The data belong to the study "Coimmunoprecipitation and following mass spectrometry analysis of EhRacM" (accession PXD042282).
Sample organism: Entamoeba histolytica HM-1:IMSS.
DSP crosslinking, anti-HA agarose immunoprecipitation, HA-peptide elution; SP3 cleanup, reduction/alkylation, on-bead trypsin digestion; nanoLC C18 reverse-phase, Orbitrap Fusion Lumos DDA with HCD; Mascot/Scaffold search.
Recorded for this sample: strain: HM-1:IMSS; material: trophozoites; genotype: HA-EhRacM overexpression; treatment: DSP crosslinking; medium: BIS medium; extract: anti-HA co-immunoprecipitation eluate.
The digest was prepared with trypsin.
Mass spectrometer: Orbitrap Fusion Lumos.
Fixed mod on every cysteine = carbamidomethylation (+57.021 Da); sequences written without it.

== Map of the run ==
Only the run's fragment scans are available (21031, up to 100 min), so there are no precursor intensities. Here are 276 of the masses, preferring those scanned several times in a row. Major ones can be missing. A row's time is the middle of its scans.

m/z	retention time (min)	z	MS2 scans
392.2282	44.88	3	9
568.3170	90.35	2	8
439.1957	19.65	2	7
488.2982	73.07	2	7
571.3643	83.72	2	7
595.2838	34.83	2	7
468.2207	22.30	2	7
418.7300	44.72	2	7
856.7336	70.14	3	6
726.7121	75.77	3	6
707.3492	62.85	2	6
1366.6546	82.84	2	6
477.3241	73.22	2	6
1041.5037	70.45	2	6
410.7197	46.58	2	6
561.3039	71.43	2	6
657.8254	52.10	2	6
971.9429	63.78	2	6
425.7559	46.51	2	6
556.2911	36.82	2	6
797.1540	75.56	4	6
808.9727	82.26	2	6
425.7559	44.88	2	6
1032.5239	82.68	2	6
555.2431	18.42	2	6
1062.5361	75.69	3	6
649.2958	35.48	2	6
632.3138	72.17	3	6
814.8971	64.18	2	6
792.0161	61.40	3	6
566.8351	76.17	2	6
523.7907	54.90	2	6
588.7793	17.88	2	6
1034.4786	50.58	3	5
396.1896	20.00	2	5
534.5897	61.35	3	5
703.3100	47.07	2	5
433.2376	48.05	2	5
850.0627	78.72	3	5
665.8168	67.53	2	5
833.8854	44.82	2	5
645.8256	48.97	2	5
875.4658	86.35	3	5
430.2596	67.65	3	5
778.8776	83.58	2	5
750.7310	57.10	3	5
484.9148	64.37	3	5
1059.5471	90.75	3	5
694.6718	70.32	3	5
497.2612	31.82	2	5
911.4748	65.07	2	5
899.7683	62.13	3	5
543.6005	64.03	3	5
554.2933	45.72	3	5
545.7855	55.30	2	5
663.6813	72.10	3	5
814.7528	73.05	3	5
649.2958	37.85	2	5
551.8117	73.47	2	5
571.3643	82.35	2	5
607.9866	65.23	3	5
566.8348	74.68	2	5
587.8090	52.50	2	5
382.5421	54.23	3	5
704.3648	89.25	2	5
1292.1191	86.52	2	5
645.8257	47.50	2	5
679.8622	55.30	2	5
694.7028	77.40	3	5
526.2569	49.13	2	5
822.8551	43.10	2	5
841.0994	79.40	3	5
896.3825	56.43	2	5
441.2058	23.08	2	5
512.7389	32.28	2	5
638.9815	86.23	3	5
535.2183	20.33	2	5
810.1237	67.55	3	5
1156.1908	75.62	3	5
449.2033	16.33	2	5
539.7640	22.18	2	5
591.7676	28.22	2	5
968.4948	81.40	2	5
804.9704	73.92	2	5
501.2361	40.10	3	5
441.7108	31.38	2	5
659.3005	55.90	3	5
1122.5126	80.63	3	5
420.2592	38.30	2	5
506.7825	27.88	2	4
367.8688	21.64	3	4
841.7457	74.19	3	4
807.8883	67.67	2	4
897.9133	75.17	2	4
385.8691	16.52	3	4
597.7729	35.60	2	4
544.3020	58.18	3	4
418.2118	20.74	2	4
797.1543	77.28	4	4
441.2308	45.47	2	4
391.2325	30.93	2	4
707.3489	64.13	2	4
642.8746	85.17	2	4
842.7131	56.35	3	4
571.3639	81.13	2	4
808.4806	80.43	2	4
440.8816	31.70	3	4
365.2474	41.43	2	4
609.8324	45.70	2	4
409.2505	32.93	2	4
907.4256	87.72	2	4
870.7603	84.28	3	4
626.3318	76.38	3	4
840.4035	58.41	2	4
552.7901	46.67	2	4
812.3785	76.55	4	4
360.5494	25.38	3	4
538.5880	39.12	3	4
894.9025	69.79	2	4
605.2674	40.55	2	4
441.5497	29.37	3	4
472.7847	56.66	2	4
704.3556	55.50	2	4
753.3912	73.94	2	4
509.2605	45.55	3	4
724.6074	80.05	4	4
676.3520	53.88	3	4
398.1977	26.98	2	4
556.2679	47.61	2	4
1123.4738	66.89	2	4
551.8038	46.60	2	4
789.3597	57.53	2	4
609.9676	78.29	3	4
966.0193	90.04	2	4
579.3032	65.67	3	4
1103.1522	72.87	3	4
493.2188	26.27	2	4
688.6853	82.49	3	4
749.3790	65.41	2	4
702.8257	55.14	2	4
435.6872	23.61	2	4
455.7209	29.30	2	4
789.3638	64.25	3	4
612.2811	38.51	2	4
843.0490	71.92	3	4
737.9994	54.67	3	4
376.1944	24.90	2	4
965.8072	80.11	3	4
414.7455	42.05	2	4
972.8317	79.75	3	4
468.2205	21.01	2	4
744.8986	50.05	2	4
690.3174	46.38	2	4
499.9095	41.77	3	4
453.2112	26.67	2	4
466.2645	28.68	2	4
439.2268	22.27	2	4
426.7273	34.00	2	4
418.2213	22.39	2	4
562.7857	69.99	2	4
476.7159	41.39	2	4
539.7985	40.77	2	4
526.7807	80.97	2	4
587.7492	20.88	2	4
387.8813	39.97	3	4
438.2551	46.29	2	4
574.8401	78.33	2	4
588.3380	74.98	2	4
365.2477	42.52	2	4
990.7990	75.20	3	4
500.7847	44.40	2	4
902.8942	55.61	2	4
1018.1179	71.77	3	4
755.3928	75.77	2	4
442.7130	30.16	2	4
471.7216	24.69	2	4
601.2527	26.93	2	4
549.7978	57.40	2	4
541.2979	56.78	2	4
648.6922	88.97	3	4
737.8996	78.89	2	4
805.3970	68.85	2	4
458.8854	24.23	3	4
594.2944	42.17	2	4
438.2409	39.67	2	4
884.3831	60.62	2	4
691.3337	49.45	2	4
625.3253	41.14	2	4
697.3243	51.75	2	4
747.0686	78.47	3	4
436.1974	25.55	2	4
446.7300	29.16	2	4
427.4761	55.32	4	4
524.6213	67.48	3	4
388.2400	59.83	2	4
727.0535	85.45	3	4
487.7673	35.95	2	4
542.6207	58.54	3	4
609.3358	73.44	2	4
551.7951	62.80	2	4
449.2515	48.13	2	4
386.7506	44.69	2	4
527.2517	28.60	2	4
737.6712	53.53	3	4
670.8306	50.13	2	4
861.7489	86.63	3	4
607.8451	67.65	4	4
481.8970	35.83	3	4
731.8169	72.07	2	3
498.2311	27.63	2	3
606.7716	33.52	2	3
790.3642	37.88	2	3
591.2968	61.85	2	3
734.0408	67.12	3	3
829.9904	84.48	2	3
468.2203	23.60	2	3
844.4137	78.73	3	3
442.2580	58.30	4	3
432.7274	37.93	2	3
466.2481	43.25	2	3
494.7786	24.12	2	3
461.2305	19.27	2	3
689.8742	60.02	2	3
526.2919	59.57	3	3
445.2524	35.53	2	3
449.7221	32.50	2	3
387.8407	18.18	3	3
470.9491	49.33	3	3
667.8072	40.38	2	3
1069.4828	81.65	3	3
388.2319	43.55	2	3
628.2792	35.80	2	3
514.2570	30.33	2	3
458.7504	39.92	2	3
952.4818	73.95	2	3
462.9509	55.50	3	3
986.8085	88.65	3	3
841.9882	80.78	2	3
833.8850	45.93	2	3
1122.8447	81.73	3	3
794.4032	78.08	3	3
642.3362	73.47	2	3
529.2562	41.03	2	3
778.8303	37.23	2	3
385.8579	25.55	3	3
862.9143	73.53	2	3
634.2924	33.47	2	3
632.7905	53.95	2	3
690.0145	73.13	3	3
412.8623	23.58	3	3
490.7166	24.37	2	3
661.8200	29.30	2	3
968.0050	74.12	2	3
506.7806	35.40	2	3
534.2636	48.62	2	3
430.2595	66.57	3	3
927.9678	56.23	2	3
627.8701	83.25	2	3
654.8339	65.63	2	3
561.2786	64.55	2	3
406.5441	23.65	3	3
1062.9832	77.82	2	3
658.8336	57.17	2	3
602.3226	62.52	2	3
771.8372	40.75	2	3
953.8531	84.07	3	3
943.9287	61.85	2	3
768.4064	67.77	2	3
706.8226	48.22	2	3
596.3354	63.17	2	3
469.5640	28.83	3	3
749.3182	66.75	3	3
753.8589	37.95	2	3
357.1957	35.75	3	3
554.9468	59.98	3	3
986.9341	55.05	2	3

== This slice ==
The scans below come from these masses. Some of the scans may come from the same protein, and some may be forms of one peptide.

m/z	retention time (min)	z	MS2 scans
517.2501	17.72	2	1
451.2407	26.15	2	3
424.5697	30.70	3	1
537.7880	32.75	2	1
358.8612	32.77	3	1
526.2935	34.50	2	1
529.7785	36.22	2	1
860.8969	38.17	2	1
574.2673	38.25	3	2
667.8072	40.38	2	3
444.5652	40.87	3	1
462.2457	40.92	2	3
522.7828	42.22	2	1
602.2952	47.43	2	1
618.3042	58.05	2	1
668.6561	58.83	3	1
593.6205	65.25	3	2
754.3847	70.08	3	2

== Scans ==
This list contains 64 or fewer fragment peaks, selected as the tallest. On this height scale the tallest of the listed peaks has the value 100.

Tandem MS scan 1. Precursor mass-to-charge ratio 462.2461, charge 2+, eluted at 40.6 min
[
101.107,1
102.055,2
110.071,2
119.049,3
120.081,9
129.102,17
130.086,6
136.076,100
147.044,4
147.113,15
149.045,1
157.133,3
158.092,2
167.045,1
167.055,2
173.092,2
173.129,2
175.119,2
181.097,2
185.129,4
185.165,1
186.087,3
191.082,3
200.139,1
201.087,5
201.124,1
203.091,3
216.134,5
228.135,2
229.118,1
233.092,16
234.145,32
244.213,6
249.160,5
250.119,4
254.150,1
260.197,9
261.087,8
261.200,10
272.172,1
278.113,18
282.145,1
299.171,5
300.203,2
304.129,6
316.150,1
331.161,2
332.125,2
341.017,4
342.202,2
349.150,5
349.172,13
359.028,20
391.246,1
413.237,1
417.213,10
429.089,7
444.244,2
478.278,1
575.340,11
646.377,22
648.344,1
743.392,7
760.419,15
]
Candidate peptides: {"YNALLDSK": "very high"}
Protein: Myosin heavy chain (EHI_110180, C4LU72)
Labelled peaks: 101.107 [immonium K] | 129.102 [y1-H2O] | 130.086 [y1-NH3] | 136.076 [immonium Y] | 147.113 [y1] | 157.133 [int AL-CO] | 158.092 [int NA-CO] | 185.129 [int AL] | 186.087 [int NA] | 201.124 [int LD-CO] | 216.134 [y2-H2O] | 229.118 [int LD] | 234.145 [y2] | 250.119 [a2] | 261.087 [b2-NH3] | 278.113 [b2] | 299.171 [int NAL] | 316.150 [int LDS] | 331.161 [y3-H2O] | 332.125 [b3-NH3] | 342.202 [int LLD] | 349.150 [b3] | 349.172 [y3] | 413.237 [int ALLD] | 444.244 [y4-H2O] | 575.340 [y5] | 646.377 [y6] | 743.392 [y7-NH3] | 760.419 [y7]

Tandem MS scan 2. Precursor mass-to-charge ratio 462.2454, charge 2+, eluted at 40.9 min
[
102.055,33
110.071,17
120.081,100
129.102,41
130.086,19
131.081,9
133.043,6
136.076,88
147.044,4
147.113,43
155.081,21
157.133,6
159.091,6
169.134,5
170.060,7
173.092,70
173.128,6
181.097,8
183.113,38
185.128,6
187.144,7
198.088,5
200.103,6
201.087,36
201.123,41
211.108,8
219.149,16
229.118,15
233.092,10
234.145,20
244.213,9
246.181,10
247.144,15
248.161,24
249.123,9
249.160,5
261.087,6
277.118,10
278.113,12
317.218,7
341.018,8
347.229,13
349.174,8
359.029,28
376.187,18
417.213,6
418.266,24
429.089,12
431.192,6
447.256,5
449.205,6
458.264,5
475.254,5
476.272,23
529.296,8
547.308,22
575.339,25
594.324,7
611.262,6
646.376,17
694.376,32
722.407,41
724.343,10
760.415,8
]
The same precursor as scan 1 and at about the same time. Shared peaks include that scan's b2, y1, y2, y3, y5, y6 and y7.
Candidate peptides: {"YNALLDSK": "very high"}
Protein: Myosin heavy chain (EHI_110180, C4LU72)
Labelled peaks: 129.102 [y1-H2O] | 130.086 [y1-NH3] | 136.076 [immonium Y] | 147.113 [y1] | 234.145 [y2] | 261.087 [b2-NH3] | 278.113 [b2] | 349.174 [y3] | 575.339 [y5] | 646.376 [y6] | 760.415 [y7]

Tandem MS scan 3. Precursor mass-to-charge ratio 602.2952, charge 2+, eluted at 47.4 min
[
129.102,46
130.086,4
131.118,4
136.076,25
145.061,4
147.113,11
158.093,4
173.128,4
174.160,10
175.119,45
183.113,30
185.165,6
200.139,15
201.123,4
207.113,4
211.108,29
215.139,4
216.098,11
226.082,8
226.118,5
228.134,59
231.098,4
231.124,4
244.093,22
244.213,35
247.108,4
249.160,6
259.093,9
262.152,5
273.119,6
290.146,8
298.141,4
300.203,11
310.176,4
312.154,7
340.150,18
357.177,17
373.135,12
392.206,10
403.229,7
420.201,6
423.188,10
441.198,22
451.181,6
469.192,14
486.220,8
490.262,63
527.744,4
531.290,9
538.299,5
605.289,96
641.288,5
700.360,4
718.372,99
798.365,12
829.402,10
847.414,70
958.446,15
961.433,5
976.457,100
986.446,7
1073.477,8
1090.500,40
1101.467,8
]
Candidate peptides: {"LNEEIDSLDR": "very high"}
Protein: Myosin heavy chain (EHI_110180, C4LU72)
Labelled peaks: 158.093 [y1-NH3] | 173.128 [int SL-CO] | 175.119 [y1] | 183.113 [int SL-H2O] | 200.139 [a2] | 201.123 [int SL] | 211.108 [b2-NH3] | 216.098 [int NE-CO] | 226.082 [int NE-H2O] | 228.134 [b2] | 231.098 [int EE-CO] | 244.093 [int NE] | 259.093 [int EE] | 273.119 [y2-NH3] | 290.146 [y2] | 340.150 [b3-NH3] | 357.177 [b3] | 373.135 [int NEE] | 403.229 [y3] | 469.192 [b4-NH3] | 486.220 [b4] | 490.262 [y4] | 605.289 [y5] | 700.360 [y6-H2O] | 718.372 [y6] | 829.402 [y7-H2O] | 847.414 [y7] | 958.446 [y8-H2O] | 976.457 [y8] | 1073.477 [y9-NH3] | 1090.500 [y9]

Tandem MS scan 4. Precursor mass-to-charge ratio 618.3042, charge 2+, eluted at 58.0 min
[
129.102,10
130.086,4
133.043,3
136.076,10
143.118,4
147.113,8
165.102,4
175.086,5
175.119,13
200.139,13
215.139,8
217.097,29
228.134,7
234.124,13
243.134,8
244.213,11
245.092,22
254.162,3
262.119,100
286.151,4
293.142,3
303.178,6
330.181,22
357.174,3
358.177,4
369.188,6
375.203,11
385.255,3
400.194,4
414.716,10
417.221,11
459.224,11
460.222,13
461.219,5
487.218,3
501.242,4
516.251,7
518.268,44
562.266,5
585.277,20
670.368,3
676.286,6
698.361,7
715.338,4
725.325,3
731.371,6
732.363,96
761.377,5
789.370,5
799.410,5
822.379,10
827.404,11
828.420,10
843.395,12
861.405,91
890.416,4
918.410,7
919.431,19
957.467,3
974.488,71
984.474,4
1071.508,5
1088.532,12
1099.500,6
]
Candidate peptides: {"FNLEDVTNQR": "very high"}
Protein: Myosin heavy chain (EHI_110180, C4LU72)
Labelled peaks: 175.119 [y1] | 200.139 [int NL-CO] | 215.139 [int LE-CO] | 228.134 [int NL] | 234.124 [a2] | 243.134 [int LE] | 245.092 [b2-NH3] | 262.119 [b2] | 286.151 [y2-NH3] | 303.178 [y2] | 357.174 [int NLE] | 358.177 [b3-NH3] | 375.203 [b3] | 400.194 [y3-NH3] | 417.221 [y3] | 487.218 [b4-NH3] | 501.242 [y4-NH3] | 518.268 [y4] | 715.338 [y6-NH3] | 732.363 [y6] | 843.395 [y7-H2O] | 861.405 [y7] | 957.467 [y8-NH3] | 974.488 [y8] | 1071.508 [y9-NH3] | 1088.532 [y9]

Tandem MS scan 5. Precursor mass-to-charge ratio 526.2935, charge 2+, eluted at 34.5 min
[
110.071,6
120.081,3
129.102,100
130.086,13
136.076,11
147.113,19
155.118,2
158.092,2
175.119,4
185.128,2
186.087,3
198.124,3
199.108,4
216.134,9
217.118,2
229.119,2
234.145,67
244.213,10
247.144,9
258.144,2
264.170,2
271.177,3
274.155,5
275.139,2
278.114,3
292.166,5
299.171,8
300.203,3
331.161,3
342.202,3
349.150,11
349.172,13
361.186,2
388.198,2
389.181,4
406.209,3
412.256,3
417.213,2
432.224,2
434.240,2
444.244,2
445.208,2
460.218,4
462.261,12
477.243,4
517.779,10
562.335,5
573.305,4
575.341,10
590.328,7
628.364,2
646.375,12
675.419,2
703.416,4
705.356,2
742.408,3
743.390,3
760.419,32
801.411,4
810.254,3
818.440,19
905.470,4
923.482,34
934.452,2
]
Relative to scan 1, the neutral mass is about 128.09 Da heavier. Recurring here: that scan's y1, y2, y3, y5, y6 and y7. Shifted by that mass: that scan's b2 to 406.209 (b3 here), b3 to 477.243 (b4 here).
Candidate peptides: {"KYNALLDSK": "very high"}
Protein: Myosin heavy chain (EHI_110180, C4LU72)
Labelled peaks: 129.102 [y1-H2O] | 130.086 [y1-NH3] | 136.076 [immonium Y] | 147.113 [y1] | 158.092 [int NA-CO] | 185.128 [int AL] | 186.087 [int NA] | 216.134 [y2-H2O] | 217.118 [y2-NH3] | 229.119 [int LD] | 234.145 [y2] | 264.170 [a2] | 274.155 [b2-H2O] | 275.139 [b2-NH3] | 278.114 [int YN] | 292.166 [b2] | 299.171 [int NAL] | 331.161 [y3-H2O] | 342.202 [int LLD] | 349.150 [int YNA] | 349.172 [y3] | 388.198 [b3-H2O] | 389.181 [b3-NH3] | 406.209 [b3] | 412.256 [int NALL] | 444.244 [y4-H2O] | 460.218 [b4-NH3] | 462.261 [y4] | 477.243 [b4] | 517.779 [precursor-NH3++] | 562.335 [a5] | 573.305 [b5-NH3] | 575.341 [y5] | 590.328 [b5] | 628.364 [y6-H2O] | 646.375 [y6] | 675.419 [a6] | 703.416 [b6] | 742.408 [y7-H2O] | 743.390 [y7-NH3] | 760.419 [y7] | 801.411 [b7-NH3] | 818.440 [b7] | 905.470 [b8] | 923.482 [y8]

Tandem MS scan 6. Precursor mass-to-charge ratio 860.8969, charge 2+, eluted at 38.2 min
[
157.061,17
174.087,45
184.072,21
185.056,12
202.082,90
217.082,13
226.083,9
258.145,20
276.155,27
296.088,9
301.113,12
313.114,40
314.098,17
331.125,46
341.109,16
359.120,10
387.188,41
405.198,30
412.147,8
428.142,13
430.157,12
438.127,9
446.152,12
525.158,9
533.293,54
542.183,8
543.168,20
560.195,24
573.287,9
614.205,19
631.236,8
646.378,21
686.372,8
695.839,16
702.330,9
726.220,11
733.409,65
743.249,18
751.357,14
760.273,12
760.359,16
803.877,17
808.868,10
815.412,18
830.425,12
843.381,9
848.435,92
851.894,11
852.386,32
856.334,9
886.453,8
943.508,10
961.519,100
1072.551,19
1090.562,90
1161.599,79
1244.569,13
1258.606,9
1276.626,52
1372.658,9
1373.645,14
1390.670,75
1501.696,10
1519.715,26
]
Candidate peptides: {"NSENDAEIDSLKEEK": "very high"}
Protein: Myosin heavy chain (EHI_110180, C4LU72)
Labelled peaks: 174.087 [a2] | 184.072 [b2-H2O] | 185.056 [b2-NH3] | 202.082 [b2] | 217.082 [int SE] | 258.145 [y2-H2O] | 276.155 [y2] | 301.113 [int NDA] | 313.114 [b3-H2O] | 314.098 [b3-NH3] | 331.125 [b3] | 341.109 [int END-H2O] | 359.120 [int END] | 387.188 [y3-H2O] | 405.198 [y3] | 428.142 [b4-NH3] | 430.157 [int ENDA] | 446.152 [int SEND] | 533.293 [y4] | 542.183 [b5-H2O] | 543.168 [b5-NH3] | 560.195 [b5] | 614.205 [b6-NH3] | 631.236 [b6] | 646.378 [y5] | 695.839 [y12++] | 733.409 [y6] | 743.249 [b7-NH3] | 751.357 [y13-H2O++] | 760.273 [b7] | 760.359 [y13++] | 803.877 [y14++] | 830.425 [y7-H2O] | 848.435 [y7] | 851.894 [precursor-H2O++] | 852.386 [precursor-NH3++] | 856.334 [b8-NH3] | 943.508 [y8-H2O] | 961.519 [y8] | 1072.551 [y9-H2O] | 1090.562 [y9] | 1161.599 [y10] | 1258.606 [y11-H2O] | 1276.626 [y11] | 1372.658 [y12-H2O] | 1373.645 [y12-NH3] | 1390.670 [y12] | 1501.696 [y13-H2O] | 1519.715 [y13]

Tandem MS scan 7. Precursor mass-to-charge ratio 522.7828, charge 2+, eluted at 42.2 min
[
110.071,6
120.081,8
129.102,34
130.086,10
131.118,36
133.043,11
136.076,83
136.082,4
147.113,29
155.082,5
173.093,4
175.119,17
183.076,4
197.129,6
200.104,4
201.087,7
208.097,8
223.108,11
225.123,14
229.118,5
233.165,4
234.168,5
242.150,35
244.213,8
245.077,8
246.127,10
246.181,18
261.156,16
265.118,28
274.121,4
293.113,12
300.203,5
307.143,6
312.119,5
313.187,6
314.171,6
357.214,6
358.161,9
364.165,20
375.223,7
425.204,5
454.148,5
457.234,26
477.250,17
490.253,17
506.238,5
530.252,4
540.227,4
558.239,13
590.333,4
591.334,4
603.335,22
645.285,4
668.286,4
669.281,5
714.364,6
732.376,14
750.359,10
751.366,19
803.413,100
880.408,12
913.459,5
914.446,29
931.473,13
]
Candidate peptides: {"IQAELDEVK": "very high"}
Protein: Myosin heavy chain (EHI_110180, C4LU72)
Labelled peaks: 129.102 [y1-H2O] | 130.086 [y1-NH3] | 147.113 [y1] | 173.093 [int AE-CO] | 183.076 [int AE-H2O] | 200.104 [int QA] | 201.087 [int AE] | 225.123 [b2-NH3] | 229.118 [int LD] | 242.150 [b2] | 245.077 [int DE] | 246.181 [y2] | 313.187 [b3] | 314.171 [int AEL] | 357.214 [y3-H2O] | 358.161 [int ELD] | 375.223 [y3] | 425.204 [b4-NH3] | 457.234 [y8-H2O++] | 490.253 [y4] | 603.335 [y5] | 714.364 [y6-H2O] | 732.376 [y6] | 803.413 [y7] | 913.459 [y8-H2O] | 914.446 [y8-NH3] | 931.473 [y8]
Likely co-fragmented peptide: YECIIGCK [z=2] - 293.113 [b2] | 307.143 [y2] | 364.165 [y3] | 477.250 [y4] | 590.333 [y5] | 750.359 [y6]

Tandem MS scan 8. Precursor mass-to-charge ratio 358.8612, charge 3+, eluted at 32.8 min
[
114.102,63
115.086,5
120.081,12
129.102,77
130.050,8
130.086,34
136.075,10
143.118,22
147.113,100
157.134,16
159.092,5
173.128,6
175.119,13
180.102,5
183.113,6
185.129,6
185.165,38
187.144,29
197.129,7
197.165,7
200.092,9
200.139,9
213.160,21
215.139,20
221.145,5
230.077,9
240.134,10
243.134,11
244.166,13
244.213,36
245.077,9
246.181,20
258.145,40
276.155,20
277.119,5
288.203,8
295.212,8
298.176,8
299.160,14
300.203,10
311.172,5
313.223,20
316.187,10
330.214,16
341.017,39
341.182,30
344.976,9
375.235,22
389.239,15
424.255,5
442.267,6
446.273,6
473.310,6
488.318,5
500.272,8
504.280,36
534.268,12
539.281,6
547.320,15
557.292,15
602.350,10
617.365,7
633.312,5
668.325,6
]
Candidate peptides: {"KALEDEIEK": "very high"}
Protein: Myosin heavy chain (EHI_110180, C4LU72)
Labelled peaks: 129.102 [y1-H2O] | 130.086 [y1-NH3] | 147.113 [y1] | 183.113 [b2-NH3] | 200.139 [b2] | 258.145 [y2-H2O] | 276.155 [y2] | 295.212 [b3-H2O] | 313.223 [b3] | 389.239 [y3] | 424.255 [b4-H2O] | 442.267 [b4] | 500.272 [y4-H2O] | 539.281 [b5-H2O] | 557.292 [b5] | 633.312 [y5] | 668.325 [b6-H2O]

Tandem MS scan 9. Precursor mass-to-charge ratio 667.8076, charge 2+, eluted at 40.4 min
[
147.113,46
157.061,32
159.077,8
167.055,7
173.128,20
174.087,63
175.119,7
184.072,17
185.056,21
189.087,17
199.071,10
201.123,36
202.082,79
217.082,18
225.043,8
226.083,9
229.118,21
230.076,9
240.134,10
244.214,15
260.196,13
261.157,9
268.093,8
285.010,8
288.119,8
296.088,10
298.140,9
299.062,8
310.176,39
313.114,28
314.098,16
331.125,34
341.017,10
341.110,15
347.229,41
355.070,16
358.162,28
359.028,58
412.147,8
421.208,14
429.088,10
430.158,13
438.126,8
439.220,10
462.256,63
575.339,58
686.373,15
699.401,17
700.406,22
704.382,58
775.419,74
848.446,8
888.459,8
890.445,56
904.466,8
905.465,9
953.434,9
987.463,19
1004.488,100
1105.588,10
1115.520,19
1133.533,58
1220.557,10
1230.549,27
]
Against scan 6, the neutral mass is about 386.18 Da lighter. Shared peaks include that scan's b2 and b3. Shifted by that mass: scan 6's y4 to 147.113 (y1 here), y5 to 260.196 (y2 here), y6 to 347.229 (y3 here), y7 to 462.256 (y4 here), y8 to 575.339 (y5 here).
Candidate peptides: {"NSENDAEIDSLK": "very high"}
Protein: Myosin heavy chain (EHI_110180, C4LU72)
Labelled peaks: 147.113 [y1] | 173.128 [int SL-CO] | 174.087 [a2] | 184.072 [b2-H2O] | 185.056 [b2-NH3] | 189.087 [int SE-CO] | 199.071 [int SE-H2O] | 201.123 [int SL] | 202.082 [b2] | 217.082 [int SE] | 229.118 [int ID] | 230.076 [int ND] | 260.196 [y2] | 313.114 [b3-H2O] | 314.098 [b3-NH3] | 331.125 [b3] | 347.229 [y3] | 358.162 [int EID] | 430.158 [int ENDA] | 462.256 [y4] | 575.339 [y5] | 686.373 [y6-H2O] | 704.382 [y6] | 775.419 [y7] | 890.445 [y8] | 987.463 [y9-NH3] | 1004.488 [y9] | 1115.520 [y10-H2O] | 1133.533 [y10] | 1220.557 [y11]

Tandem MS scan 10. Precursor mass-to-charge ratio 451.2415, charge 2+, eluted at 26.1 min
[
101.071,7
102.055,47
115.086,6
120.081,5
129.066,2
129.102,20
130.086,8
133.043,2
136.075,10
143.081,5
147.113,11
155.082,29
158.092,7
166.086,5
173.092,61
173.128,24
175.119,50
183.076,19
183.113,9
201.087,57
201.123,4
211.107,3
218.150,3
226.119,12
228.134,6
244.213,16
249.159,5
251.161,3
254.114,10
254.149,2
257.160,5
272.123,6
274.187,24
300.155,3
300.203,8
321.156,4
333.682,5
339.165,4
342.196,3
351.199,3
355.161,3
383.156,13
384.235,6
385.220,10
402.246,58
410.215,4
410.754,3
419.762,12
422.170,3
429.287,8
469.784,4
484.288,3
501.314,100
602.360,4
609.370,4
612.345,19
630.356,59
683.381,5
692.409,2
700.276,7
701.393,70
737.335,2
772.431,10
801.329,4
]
Candidate peptides: {"EAAEVQVR": "very high"}
Protein: Myosin heavy chain (EHI_110180, C4LU72)
Labelled peaks: 101.071 [immonium Q] | 102.055 [a1] | 115.086 [int AA-CO] | 143.081 [int AA] | 158.092 [y1-NH3] | 173.092 [a2] | 175.119 [y1] | 183.076 [b2-H2O] | 201.087 [b2] | 228.134 [int VQ] | 251.161 [y4++] | 254.114 [b3-H2O] | 257.160 [y2-NH3] | 272.123 [b3] | 274.187 [y2] | 300.155 [int AEV] | 342.196 [y6-H2O++] | 351.199 [y6++] | 383.156 [b4-H2O] | 384.235 [y3-H2O] | 385.220 [y3-NH3] | 402.246 [y3] | 484.288 [y4-NH3] | 501.314 [y4] | 612.345 [y5-H2O] | 630.356 [y5] | 683.381 [y6-H2O] | 701.393 [y6] | 772.431 [y7]

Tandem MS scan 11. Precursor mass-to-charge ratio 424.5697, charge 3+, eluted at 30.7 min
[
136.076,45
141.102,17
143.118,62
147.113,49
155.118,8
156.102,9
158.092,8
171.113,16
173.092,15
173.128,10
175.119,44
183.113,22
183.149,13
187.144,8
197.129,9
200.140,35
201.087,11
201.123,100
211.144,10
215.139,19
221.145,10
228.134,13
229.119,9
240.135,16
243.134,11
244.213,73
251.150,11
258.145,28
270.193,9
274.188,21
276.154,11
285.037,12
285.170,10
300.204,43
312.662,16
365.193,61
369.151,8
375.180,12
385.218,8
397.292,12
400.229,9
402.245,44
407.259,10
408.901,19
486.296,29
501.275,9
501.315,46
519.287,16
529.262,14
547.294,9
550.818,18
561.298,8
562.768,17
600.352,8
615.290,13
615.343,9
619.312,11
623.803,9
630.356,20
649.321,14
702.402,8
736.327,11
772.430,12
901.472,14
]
Relative to scan 10, this peptide measures about 370.22 Da heavier. Recurring here: scan 10's y1, y2, y3, y4, y5 and y7.
Candidate peptides: {"LEKEAAEVQVR": "very high"}
Protein: Myosin heavy chain (EHI_110180, C4LU72)
Labelled peaks: 158.092 [y1-NH3] | 175.119 [y1] | 215.139 [a2] | 243.134 [b2] | 274.188 [y2] | 385.218 [y3-NH3] | 402.245 [y3] | 501.315 [y4] | 630.356 [y5] | 772.430 [y7] | 901.472 [y8]

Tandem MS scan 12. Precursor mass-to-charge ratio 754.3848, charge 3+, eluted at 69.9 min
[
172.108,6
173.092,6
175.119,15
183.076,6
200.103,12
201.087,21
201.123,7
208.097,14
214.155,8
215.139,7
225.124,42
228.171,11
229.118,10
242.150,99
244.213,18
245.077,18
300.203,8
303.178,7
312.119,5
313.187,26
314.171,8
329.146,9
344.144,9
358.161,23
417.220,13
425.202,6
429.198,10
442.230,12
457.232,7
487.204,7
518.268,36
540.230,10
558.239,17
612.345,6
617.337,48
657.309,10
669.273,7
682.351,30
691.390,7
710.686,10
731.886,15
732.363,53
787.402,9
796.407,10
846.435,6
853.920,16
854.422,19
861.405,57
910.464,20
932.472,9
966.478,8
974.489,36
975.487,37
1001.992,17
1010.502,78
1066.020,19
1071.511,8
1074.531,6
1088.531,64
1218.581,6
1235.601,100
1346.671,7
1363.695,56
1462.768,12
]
Against scan 4, this peptide measures about 1025.54 Da heavier. Recurring here: scan 4's y1, y2, y3, y4, y6, y7, y8 and y9.
Candidate peptides: {"IQAELDEVKFNLEDVTNQR": "very high"}
Protein: Myosin heavy chain (EHI_110180, C4LU72)
Labelled peaks: 172.108 [int QA-CO] | 173.092 [int AE-CO] | 175.119 [y1] | 183.076 [int AE-H2O] | 200.103 [int QA] | 201.087 [int AE] | 201.123 [int VT] | 214.155 [a2] | 225.124 [b2-NH3] | 228.171 [int VK] | 229.118 [int LD] | 242.150 [b2] | 245.077 [int DE] | 303.178 [y2] | 313.187 [b3] | 314.171 [int AEL] | 329.146 [int QAE] | 344.144 [int DEV] | 358.161 [int ELD] | 417.220 [y3] | 425.202 [b4-NH3] | 429.198 [int AELD] | 442.230 [b4] | 457.232 [int LDEV] | 487.204 [int ELDE] | 518.268 [y4] | 617.337 [y5] | 682.351 [y11++] | 731.886 [y12++] | 732.363 [y6] | 787.402 [y13-H2O++] | 796.407 [y13++] | 853.920 [y14++] | 854.422 [y14++ isotope] | 861.405 [y7] | 910.464 [y15++] | 966.478 [y16-NH3++] | 974.489 [y8] | 975.487 [y8 isotope] | 1001.992 [y17-NH3++] | 1010.502 [y17++] | 1066.020 [y18-NH3++] | 1071.511 [y9-NH3] | 1074.531 [y18++] | 1088.531 [y9] | 1218.581 [y10-NH3] | 1235.601 [y10] | 1346.671 [y11-NH3] | 1363.695 [y11] | 1462.768 [y12]

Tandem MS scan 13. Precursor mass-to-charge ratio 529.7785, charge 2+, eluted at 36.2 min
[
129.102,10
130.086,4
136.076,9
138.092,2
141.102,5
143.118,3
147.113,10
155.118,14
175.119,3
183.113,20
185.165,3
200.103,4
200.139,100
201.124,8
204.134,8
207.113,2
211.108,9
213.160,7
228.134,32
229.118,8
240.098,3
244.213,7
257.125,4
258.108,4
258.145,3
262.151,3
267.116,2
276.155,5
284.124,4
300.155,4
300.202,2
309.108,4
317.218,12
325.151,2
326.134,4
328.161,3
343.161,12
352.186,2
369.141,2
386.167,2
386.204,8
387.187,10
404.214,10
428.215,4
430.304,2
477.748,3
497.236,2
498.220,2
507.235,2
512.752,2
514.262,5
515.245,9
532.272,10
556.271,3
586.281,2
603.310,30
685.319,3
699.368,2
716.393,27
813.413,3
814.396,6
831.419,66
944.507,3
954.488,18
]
Candidate peptides: {"NLDLAQQEK": "very high"}
Protein: Myosin heavy chain (EHI_110180, C4LU72)
Labelled peaks: 129.102 [y1-H2O] | 130.086 [y1-NH3] | 147.113 [y1] | 200.103 [int AQ] | 200.139 [a2] | 201.124 [int LD-CO] | 211.108 [b2-NH3] | 228.134 [b2] | 229.118 [int LD] | 240.098 [int QE-H2O] | 257.125 [int QQ] | 258.108 [int QE] | 258.145 [y2-H2O] | 276.155 [y2] | 300.155 [int DLA] | 325.151 [b3-H2O] | 326.134 [b3-NH3] | 328.161 [int AQQ] | 343.161 [b3] | 386.167 [int QQE] | 386.204 [y3-H2O] | 387.187 [y3-NH3] | 404.214 [y3] | 428.215 [int DLAQ] | 514.262 [y4-H2O] | 515.245 [y4-NH3] | 532.272 [y4] | 586.281 [y5-NH3] | 603.310 [y5] | 699.368 [y6-NH3] | 716.393 [y6] | 813.413 [y7-H2O] | 814.396 [y7-NH3] | 831.419 [y7] | 944.507 [y8]

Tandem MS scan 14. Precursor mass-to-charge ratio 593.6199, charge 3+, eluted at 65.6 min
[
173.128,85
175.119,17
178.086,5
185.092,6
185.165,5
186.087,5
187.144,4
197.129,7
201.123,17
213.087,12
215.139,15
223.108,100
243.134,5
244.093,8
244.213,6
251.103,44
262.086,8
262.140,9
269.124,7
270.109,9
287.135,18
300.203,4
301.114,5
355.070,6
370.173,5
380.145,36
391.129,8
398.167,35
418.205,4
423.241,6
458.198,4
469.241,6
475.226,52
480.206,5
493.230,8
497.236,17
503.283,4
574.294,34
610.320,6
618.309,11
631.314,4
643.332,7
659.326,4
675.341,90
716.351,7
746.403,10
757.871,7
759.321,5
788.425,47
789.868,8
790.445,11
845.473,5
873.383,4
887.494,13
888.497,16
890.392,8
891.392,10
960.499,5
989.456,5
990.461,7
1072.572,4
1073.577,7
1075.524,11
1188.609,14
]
Candidate peptides: {"SLM[Oxidation]NELDDVKDQLDK": "very high"}
Protein: Myosin heavy chain (EHI_110180, C4LU72)
Labelled peaks: 173.128 [a2] | 201.123 [b2] | 262.140 [y2] | 391.129 [int M[Oxidation]NE] | 423.241 [y7++] | 503.283 [y4] | 618.309 [y5] | 659.326 [y11++] | 716.351 [y12++] | 746.403 [y6] | 757.871 [y13-CH4SO++] | 789.868 [y13++] | 845.473 [y7] | 960.499 [y8] | 1075.524 [y9] | 1188.609 [y10]
Likely co-fragmented peptide: SYELPDGQVITVGNER [z=3] - 175.119 [y1] | 251.103 [b2] | 380.145 [b3] | 418.205 [y3] | 475.226 [y4] | 493.230 [b4] | 574.294 [y5] | 675.341 [y6] | 788.425 [y7] | 887.494 [y8] | 890.392 [b8] | 989.456 [b9] | 1072.572 [y10]

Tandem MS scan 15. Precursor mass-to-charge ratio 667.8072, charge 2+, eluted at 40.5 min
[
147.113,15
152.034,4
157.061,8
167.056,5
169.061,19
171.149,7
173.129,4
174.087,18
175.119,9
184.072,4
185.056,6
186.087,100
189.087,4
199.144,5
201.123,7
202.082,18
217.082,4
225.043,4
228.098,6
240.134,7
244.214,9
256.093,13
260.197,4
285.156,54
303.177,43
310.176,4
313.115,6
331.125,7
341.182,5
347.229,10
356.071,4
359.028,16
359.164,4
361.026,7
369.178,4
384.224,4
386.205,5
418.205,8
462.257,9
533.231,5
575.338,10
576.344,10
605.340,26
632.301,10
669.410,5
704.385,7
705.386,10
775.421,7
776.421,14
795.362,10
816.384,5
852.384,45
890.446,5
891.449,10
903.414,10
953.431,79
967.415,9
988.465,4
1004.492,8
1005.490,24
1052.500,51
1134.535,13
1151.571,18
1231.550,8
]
The same precursor as scan 9 and at about the same time. Recurring here: that scan's y2, y3, y4, y5, y6, y7, y8 and y9.
Candidate peptides: {"NSENDAEIDSLK": "very high"}
Protein: Myosin heavy chain (EHI_110180, C4LU72)
Labelled peaks: 147.113 [y1] | 174.087 [a2] | 184.072 [b2-H2O] | 185.056 [b2-NH3] | 202.082 [b2] | 260.197 [y2] | 313.115 [b3-H2O] | 331.125 [b3] | 347.229 [y3] | 462.257 [y4] | 575.338 [y5] | 704.385 [y6] | 775.421 [y7] | 890.446 [y8] | 1004.492 [y9]

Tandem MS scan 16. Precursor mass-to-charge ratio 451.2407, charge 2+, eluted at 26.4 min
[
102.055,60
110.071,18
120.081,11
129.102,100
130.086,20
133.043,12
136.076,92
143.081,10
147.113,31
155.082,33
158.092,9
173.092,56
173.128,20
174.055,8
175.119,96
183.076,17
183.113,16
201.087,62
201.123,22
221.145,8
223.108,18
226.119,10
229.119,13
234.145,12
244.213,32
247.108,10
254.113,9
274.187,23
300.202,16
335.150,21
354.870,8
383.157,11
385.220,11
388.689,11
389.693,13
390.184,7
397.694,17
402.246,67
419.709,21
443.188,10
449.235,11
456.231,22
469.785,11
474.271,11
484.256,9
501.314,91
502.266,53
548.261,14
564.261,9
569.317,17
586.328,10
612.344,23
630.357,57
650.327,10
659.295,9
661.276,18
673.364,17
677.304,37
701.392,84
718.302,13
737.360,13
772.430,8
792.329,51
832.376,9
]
Same precursor as scan 10 and at about the same time. The peaks in common include that scan's b2, y1, y2, y3, y4, y5, y6 and y7.
Candidate peptides: {"EAAEVQVR": "very high"}
Protein: Myosin heavy chain (EHI_110180, C4LU72)
Labelled peaks: 102.055 [a1] | 143.081 [int AA] | 158.092 [y1-NH3] | 173.092 [a2] | 175.119 [y1] | 183.076 [b2-H2O] | 201.087 [b2] | 201.123 [int EV-CO] | 229.119 [int EV] | 254.113 [b3-H2O] | 274.187 [y2] | 383.157 [b4-H2O] | 385.220 [y3-NH3] | 402.246 [y3] | 501.314 [y4] | 612.344 [y5-H2O] | 630.357 [y5] | 701.392 [y6] | 772.430 [y7]

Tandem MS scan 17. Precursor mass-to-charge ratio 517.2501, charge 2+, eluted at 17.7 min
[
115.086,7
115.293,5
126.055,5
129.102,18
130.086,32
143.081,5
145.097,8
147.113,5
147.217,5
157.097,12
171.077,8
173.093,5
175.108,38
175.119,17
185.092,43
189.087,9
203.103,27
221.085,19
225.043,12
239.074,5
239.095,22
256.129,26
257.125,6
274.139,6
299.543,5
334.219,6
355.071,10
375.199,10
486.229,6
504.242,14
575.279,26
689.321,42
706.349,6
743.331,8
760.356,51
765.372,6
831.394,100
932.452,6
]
Candidate peptides: {"TTAANAEAER": "very high"}
Protein: Myosin heavy chain (EHI_110180, C4LU72)
Labelled peaks: 115.086 [int AA-CO] | 143.081 [int AA] | 145.097 [int TA-CO] | 173.093 [int TA] | 175.108 [a2] | 175.119 [y1] | 185.092 [b2-H2O] | 203.103 [b2] | 256.129 [b3-H2O] | 257.125 [int AAN] | 274.139 [b3] | 375.199 [y3] | 486.229 [y4-H2O] | 504.242 [y4] | 575.279 [y5] | 689.321 [y6] | 743.331 [y7-NH3] | 760.356 [y7] | 831.394 [y8] | 932.452 [y9]

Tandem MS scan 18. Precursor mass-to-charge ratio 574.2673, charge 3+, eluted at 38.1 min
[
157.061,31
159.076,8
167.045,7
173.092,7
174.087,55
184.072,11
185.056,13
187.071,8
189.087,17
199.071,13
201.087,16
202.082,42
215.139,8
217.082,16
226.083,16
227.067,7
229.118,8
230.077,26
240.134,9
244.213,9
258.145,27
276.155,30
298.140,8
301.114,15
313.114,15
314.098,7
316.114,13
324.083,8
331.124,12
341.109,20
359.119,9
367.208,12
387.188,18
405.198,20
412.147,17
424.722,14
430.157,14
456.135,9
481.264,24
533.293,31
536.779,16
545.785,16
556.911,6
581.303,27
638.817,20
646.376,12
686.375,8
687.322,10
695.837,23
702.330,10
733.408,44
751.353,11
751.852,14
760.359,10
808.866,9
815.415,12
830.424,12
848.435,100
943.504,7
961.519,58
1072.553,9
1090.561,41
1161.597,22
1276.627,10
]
The same neutral mass as scan 6, in a different charge state and at about the same time. Recurring here: scan 6's y6, y7, y8, y9, y10, y11, y12++ and y13++.
Candidate peptides: {"NSENDAEIDSLKEEK": "very high"}
Protein: Myosin heavy chain (EHI_110180, C4LU72)
Labelled peaks: 159.076 [int DA-CO] | 173.092 [int AE-CO] | 174.087 [a2] | 184.072 [b2-H2O] | 185.056 [b2-NH3] | 187.071 [int DA] | 189.087 [int SE-CO] | 199.071 [int SE-H2O] | 201.087 [int AE] | 202.082 [b2] | 217.082 [int SE] | 229.118 [int ID] | 230.077 [int ND] | 258.145 [y2-H2O] | 276.155 [y2] | 301.114 [int NDA] | 313.114 [b3-H2O] | 314.098 [b3-NH3] | 316.114 [int DAE] | 331.124 [b3] | 341.109 [int END-H2O] | 359.119 [int END] | 367.208 [y6++] | 387.188 [y3-H2O] | 405.198 [y3] | 424.722 [y7++] | 430.157 [int ENDA] | 481.264 [y8++] | 533.293 [y4] | 536.779 [y9-H2O++] | 545.785 [y9++] | 581.303 [y10++] | 638.817 [y11++] | 646.376 [y5] | 687.322 [y12-NH3++] | 695.837 [y12++] | 733.408 [y6] | 751.353 [y13-H2O++] | 751.852 [y13-NH3++] | 760.359 [y13++] | 830.424 [y7-H2O] | 848.435 [y7] | 943.504 [y8-H2O] | 961.519 [y8] | 1072.553 [y9-H2O] | 1090.561 [y9] | 1161.597 [y10] | 1276.627 [y11]

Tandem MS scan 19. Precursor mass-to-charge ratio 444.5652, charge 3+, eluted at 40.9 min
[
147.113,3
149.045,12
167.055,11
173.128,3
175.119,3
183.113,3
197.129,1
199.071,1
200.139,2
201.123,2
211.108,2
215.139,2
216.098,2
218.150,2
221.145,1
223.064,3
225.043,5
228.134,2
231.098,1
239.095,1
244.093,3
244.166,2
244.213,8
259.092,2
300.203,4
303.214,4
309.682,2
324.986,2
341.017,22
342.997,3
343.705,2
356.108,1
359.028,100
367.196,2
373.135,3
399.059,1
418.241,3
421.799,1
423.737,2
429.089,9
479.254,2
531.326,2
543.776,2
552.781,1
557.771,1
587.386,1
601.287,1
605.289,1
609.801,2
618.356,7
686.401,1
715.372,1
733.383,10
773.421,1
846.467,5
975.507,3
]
Relative to scan 3, the neutral mass is about 128.10 Da heavier. Shared peaks include that scan's b2. Shifted by that mass: that scan's y1 to 303.214 (y2 here), y2 to 418.241 (y3 here), y3 to 531.326 (y4 here), y4 to 618.356 (y5 here), y5 to 733.383 (y6 here).
Candidate peptides: {"LNEEIDSLDRK": "very high"}
Protein: Myosin heavy chain (EHI_110180, C4LU72)
Labelled peaks: 147.113 [y1] | 200.139 [a2] | 211.108 [b2-NH3] | 228.134 [b2] | 303.214 [y2] | 309.682 [y5++] | 367.196 [y6++] | 373.135 [int NEE] | 418.241 [y3] | 423.737 [y7++] | 479.254 [y8-H2O++] | 531.326 [y4] | 543.776 [y9-H2O++] | 552.781 [y9++] | 601.287 [y10-NH3++] | 609.801 [y10++] | 618.356 [y5] | 715.372 [y6-H2O] | 733.383 [y6] | 846.467 [y7] | 975.507 [y8]

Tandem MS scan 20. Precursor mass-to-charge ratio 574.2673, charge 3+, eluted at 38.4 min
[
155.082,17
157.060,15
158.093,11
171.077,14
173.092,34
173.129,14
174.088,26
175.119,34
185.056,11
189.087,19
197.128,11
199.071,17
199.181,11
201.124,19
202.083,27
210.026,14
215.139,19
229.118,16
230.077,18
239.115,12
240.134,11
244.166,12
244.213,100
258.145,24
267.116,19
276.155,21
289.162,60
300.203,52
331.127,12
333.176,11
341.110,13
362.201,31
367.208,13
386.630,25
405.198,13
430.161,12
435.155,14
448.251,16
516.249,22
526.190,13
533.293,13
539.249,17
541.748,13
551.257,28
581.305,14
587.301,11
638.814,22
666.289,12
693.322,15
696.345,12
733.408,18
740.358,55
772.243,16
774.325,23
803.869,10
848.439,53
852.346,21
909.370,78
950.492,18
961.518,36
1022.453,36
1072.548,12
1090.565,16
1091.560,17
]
The same precursor as scan 18 and at about the same time. Shared peaks include that scan's y4, y6, y6++, y7, y8, y9, y10++ and y11++.
Candidate peptides: {"NSENDAEIDSLKEEK": "very high"}
Protein: Myosin heavy chain (EHI_110180, C4LU72)
Labelled peaks: 174.088 [a2] | 185.056 [b2-NH3] | 202.083 [b2] | 258.145 [y2-H2O] | 276.155 [y2] | 331.127 [b3] | 367.208 [y6++] | 405.198 [y3] | 430.161 [int ENDA] | 533.293 [y4] | 581.305 [y10++] | 638.814 [y11++] | 733.408 [y6] | 803.869 [y14++] | 848.439 [y7] | 961.518 [y8] | 1072.548 [y9-H2O] | 1090.565 [y9] | 1091.560 [y9 isotope]

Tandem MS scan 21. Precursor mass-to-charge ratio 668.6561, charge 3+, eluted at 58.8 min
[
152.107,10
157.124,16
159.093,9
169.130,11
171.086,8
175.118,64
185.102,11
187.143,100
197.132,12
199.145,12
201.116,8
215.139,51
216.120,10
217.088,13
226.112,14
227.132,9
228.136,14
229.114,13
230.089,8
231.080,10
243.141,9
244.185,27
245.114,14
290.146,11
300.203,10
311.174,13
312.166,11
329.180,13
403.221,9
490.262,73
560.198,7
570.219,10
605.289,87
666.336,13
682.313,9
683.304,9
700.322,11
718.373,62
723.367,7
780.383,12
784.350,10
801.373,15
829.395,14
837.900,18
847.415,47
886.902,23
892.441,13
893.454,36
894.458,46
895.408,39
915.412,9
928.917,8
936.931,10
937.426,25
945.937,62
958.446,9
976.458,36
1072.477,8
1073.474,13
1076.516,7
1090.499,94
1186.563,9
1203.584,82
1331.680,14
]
Compared with scan 3, the neutral mass is about 800.37 Da heavier. Recurring here: scan 3's y1, y2, y4, y5, y6, y7, y8 and y9. Moved by the same mass: scan 3's y3 to 1203.584 (y10 here).
Candidate peptides: {"ITDDNNKLNEEIDSLDR": "very high"}
Protein: Myosin heavy chain (EHI_110180, C4LU72)
Labelled peaks: 175.118 [y1] | 187.143 [a2] | 215.139 [b2] | 228.136 [int LN] | 290.146 [y2] | 490.262 [y4] | 605.289 [y5] | 718.373 [y6] | 723.367 [y12++] | 780.383 [y13++] | 784.350 [b7-NH3] | 801.373 [b7] | 837.900 [y14++] | 847.415 [y7] | 886.902 [y15-NH3++] | 895.408 [y15++] | 936.931 [y16-H2O++] | 937.426 [y16-NH3++] | 945.937 [y16++] | 958.446 [y8-H2O] | 976.458 [y8] | 1073.474 [y9-NH3] | 1090.499 [y9] | 1186.563 [y10-NH3] | 1203.584 [y10] | 1331.680 [y11]

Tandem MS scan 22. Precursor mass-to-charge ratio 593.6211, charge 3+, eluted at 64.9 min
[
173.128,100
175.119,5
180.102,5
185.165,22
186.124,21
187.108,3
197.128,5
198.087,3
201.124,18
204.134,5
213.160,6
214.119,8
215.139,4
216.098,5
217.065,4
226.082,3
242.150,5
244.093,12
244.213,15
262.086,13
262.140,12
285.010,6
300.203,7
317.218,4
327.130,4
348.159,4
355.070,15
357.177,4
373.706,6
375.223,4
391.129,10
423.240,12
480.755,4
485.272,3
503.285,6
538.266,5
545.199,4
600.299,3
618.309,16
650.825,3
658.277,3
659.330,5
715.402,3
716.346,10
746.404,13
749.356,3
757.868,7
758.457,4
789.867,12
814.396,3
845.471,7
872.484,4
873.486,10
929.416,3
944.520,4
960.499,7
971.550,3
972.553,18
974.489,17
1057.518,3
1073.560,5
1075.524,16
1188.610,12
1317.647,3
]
The same precursor as scan 14. The peaks in common include scan 14's y7, y7++, y8, y9, y10, y11++, y12++ and y13++.
Candidate peptides: {"SLM[Oxidation]NELDDVKDQLDK": "very high"}
Protein: Myosin heavy chain (EHI_110180, C4LU72)
Labelled peaks: 173.128 [a2] | 201.124 [b2] | 216.098 [int NE-CO] | 226.082 [int NE-H2O] | 242.150 [int QL] | 244.093 [int NE] | 262.086 [int M[Oxidation]N] | 262.140 [y2] | 348.159 [b3] | 357.177 [int NEL] | 373.706 [y6++] | 375.223 [y3] | 391.129 [int M[Oxidation]NE] | 423.240 [y7++] | 480.755 [y8++] | 485.272 [y4-H2O] | 503.285 [y4] | 538.266 [y9++] | 600.299 [y5-H2O] | 618.309 [y5] | 659.330 [y11++] | 716.346 [y12++] | 746.404 [y6] | 757.868 [y13-CH4SO++] | 789.867 [y13++] | 845.471 [y7] | 960.499 [y8] | 1057.518 [y9-H2O] | 1075.524 [y9] | 1188.610 [y10] | 1317.647 [y11]

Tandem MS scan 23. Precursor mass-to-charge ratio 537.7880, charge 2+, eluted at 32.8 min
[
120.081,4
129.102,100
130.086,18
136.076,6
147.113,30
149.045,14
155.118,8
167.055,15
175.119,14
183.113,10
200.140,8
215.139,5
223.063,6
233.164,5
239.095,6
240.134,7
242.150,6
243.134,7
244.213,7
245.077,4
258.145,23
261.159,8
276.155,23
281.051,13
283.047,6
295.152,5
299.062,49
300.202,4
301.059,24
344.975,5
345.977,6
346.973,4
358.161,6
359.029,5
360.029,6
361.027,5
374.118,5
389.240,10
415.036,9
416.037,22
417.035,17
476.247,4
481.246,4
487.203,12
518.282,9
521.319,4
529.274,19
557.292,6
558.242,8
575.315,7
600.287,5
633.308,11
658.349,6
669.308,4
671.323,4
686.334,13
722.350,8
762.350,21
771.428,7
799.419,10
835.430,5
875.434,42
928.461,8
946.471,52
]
Same neutral mass as scan 8, in a different charge state and at about the same time. The peaks in common include that scan's b2, b5, y1, y2, y3 and y5.
Candidate peptides: {"KALEDEIEK": "very high"}
Protein: Myosin heavy chain (EHI_110180, C4LU72)
Labelled peaks: 129.102 [y1-H2O] | 130.086 [y1-NH3] | 147.113 [y1] | 183.113 [b2-NH3] | 200.140 [b2] | 258.145 [y2-H2O] | 276.155 [y2] | 358.161 [int LED] | 374.118 [int EDE] | 389.240 [y3] | 487.203 [int LEDE] | 518.282 [y4] | 529.274 [precursor-NH3++] | 557.292 [b5] | 633.308 [y5] | 669.308 [b6-NH3] | 686.334 [b6] | 762.350 [y6] | 771.428 [a7] | 799.419 [b7] | 875.434 [y7] | 928.461 [b8] | 946.471 [y8]

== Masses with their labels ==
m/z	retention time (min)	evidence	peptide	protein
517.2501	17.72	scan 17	TTAANAEAER	Myosin heavy chain (C4LU72)
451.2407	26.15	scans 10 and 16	EAAEVQVR	Myosin heavy chain (C4LU72)
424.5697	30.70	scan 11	LEKEAAEVQVR	Myosin heavy chain (C4LU72)
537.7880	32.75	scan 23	KALEDEIEK	Myosin heavy chain (C4LU72)
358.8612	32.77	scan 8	KALEDEIEK	Myosin heavy chain (C4LU72)
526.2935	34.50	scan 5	KYNALLDSK	Myosin heavy chain (C4LU72)
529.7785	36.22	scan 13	NLDLAQQEK	Myosin heavy chain (C4LU72)
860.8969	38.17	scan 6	NSENDAEIDSLKEEK	Myosin heavy chain (C4LU72)
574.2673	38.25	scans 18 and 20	NSENDAEIDSLKEEK	Myosin heavy chain (C4LU72)
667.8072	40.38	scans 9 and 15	NSENDAEIDSLK	Myosin heavy chain (C4LU72)
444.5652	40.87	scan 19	LNEEIDSLDRK	Myosin heavy chain (C4LU72)
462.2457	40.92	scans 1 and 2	YNALLDSK	Myosin heavy chain (C4LU72)
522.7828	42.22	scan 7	IQAELDEVK	Myosin heavy chain (C4LU72)
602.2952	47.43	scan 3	LNEEIDSLDR	Myosin heavy chain (C4LU72)
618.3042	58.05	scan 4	FNLEDVTNQR	Myosin heavy chain (C4LU72)
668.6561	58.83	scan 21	ITDDNNKLNEEIDSLDR	Myosin heavy chain (C4LU72)
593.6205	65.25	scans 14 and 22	SLM[Oxidation]NELDDVKDQLDK	Myosin heavy chain (C4LU72)
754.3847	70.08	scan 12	IQAELDEVKFNLEDVTNQR	Myosin heavy chain (C4LU72)

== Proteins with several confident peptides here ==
- Scans 1, 2, 3, 4, 5, 6, 7, 8, 9, 10, 11, 12, 13, 14, 15, 16, 17, 18, 19, 20, 21, 22 and 23: 16 peptides of Myosin heavy chain (EHI_110180, C4LU72). These scans cover residues 1708-1717, 1720-1738, 1745-1794, 1832-1842, 1849-1857 and 1873-1887 of its 2151 residues.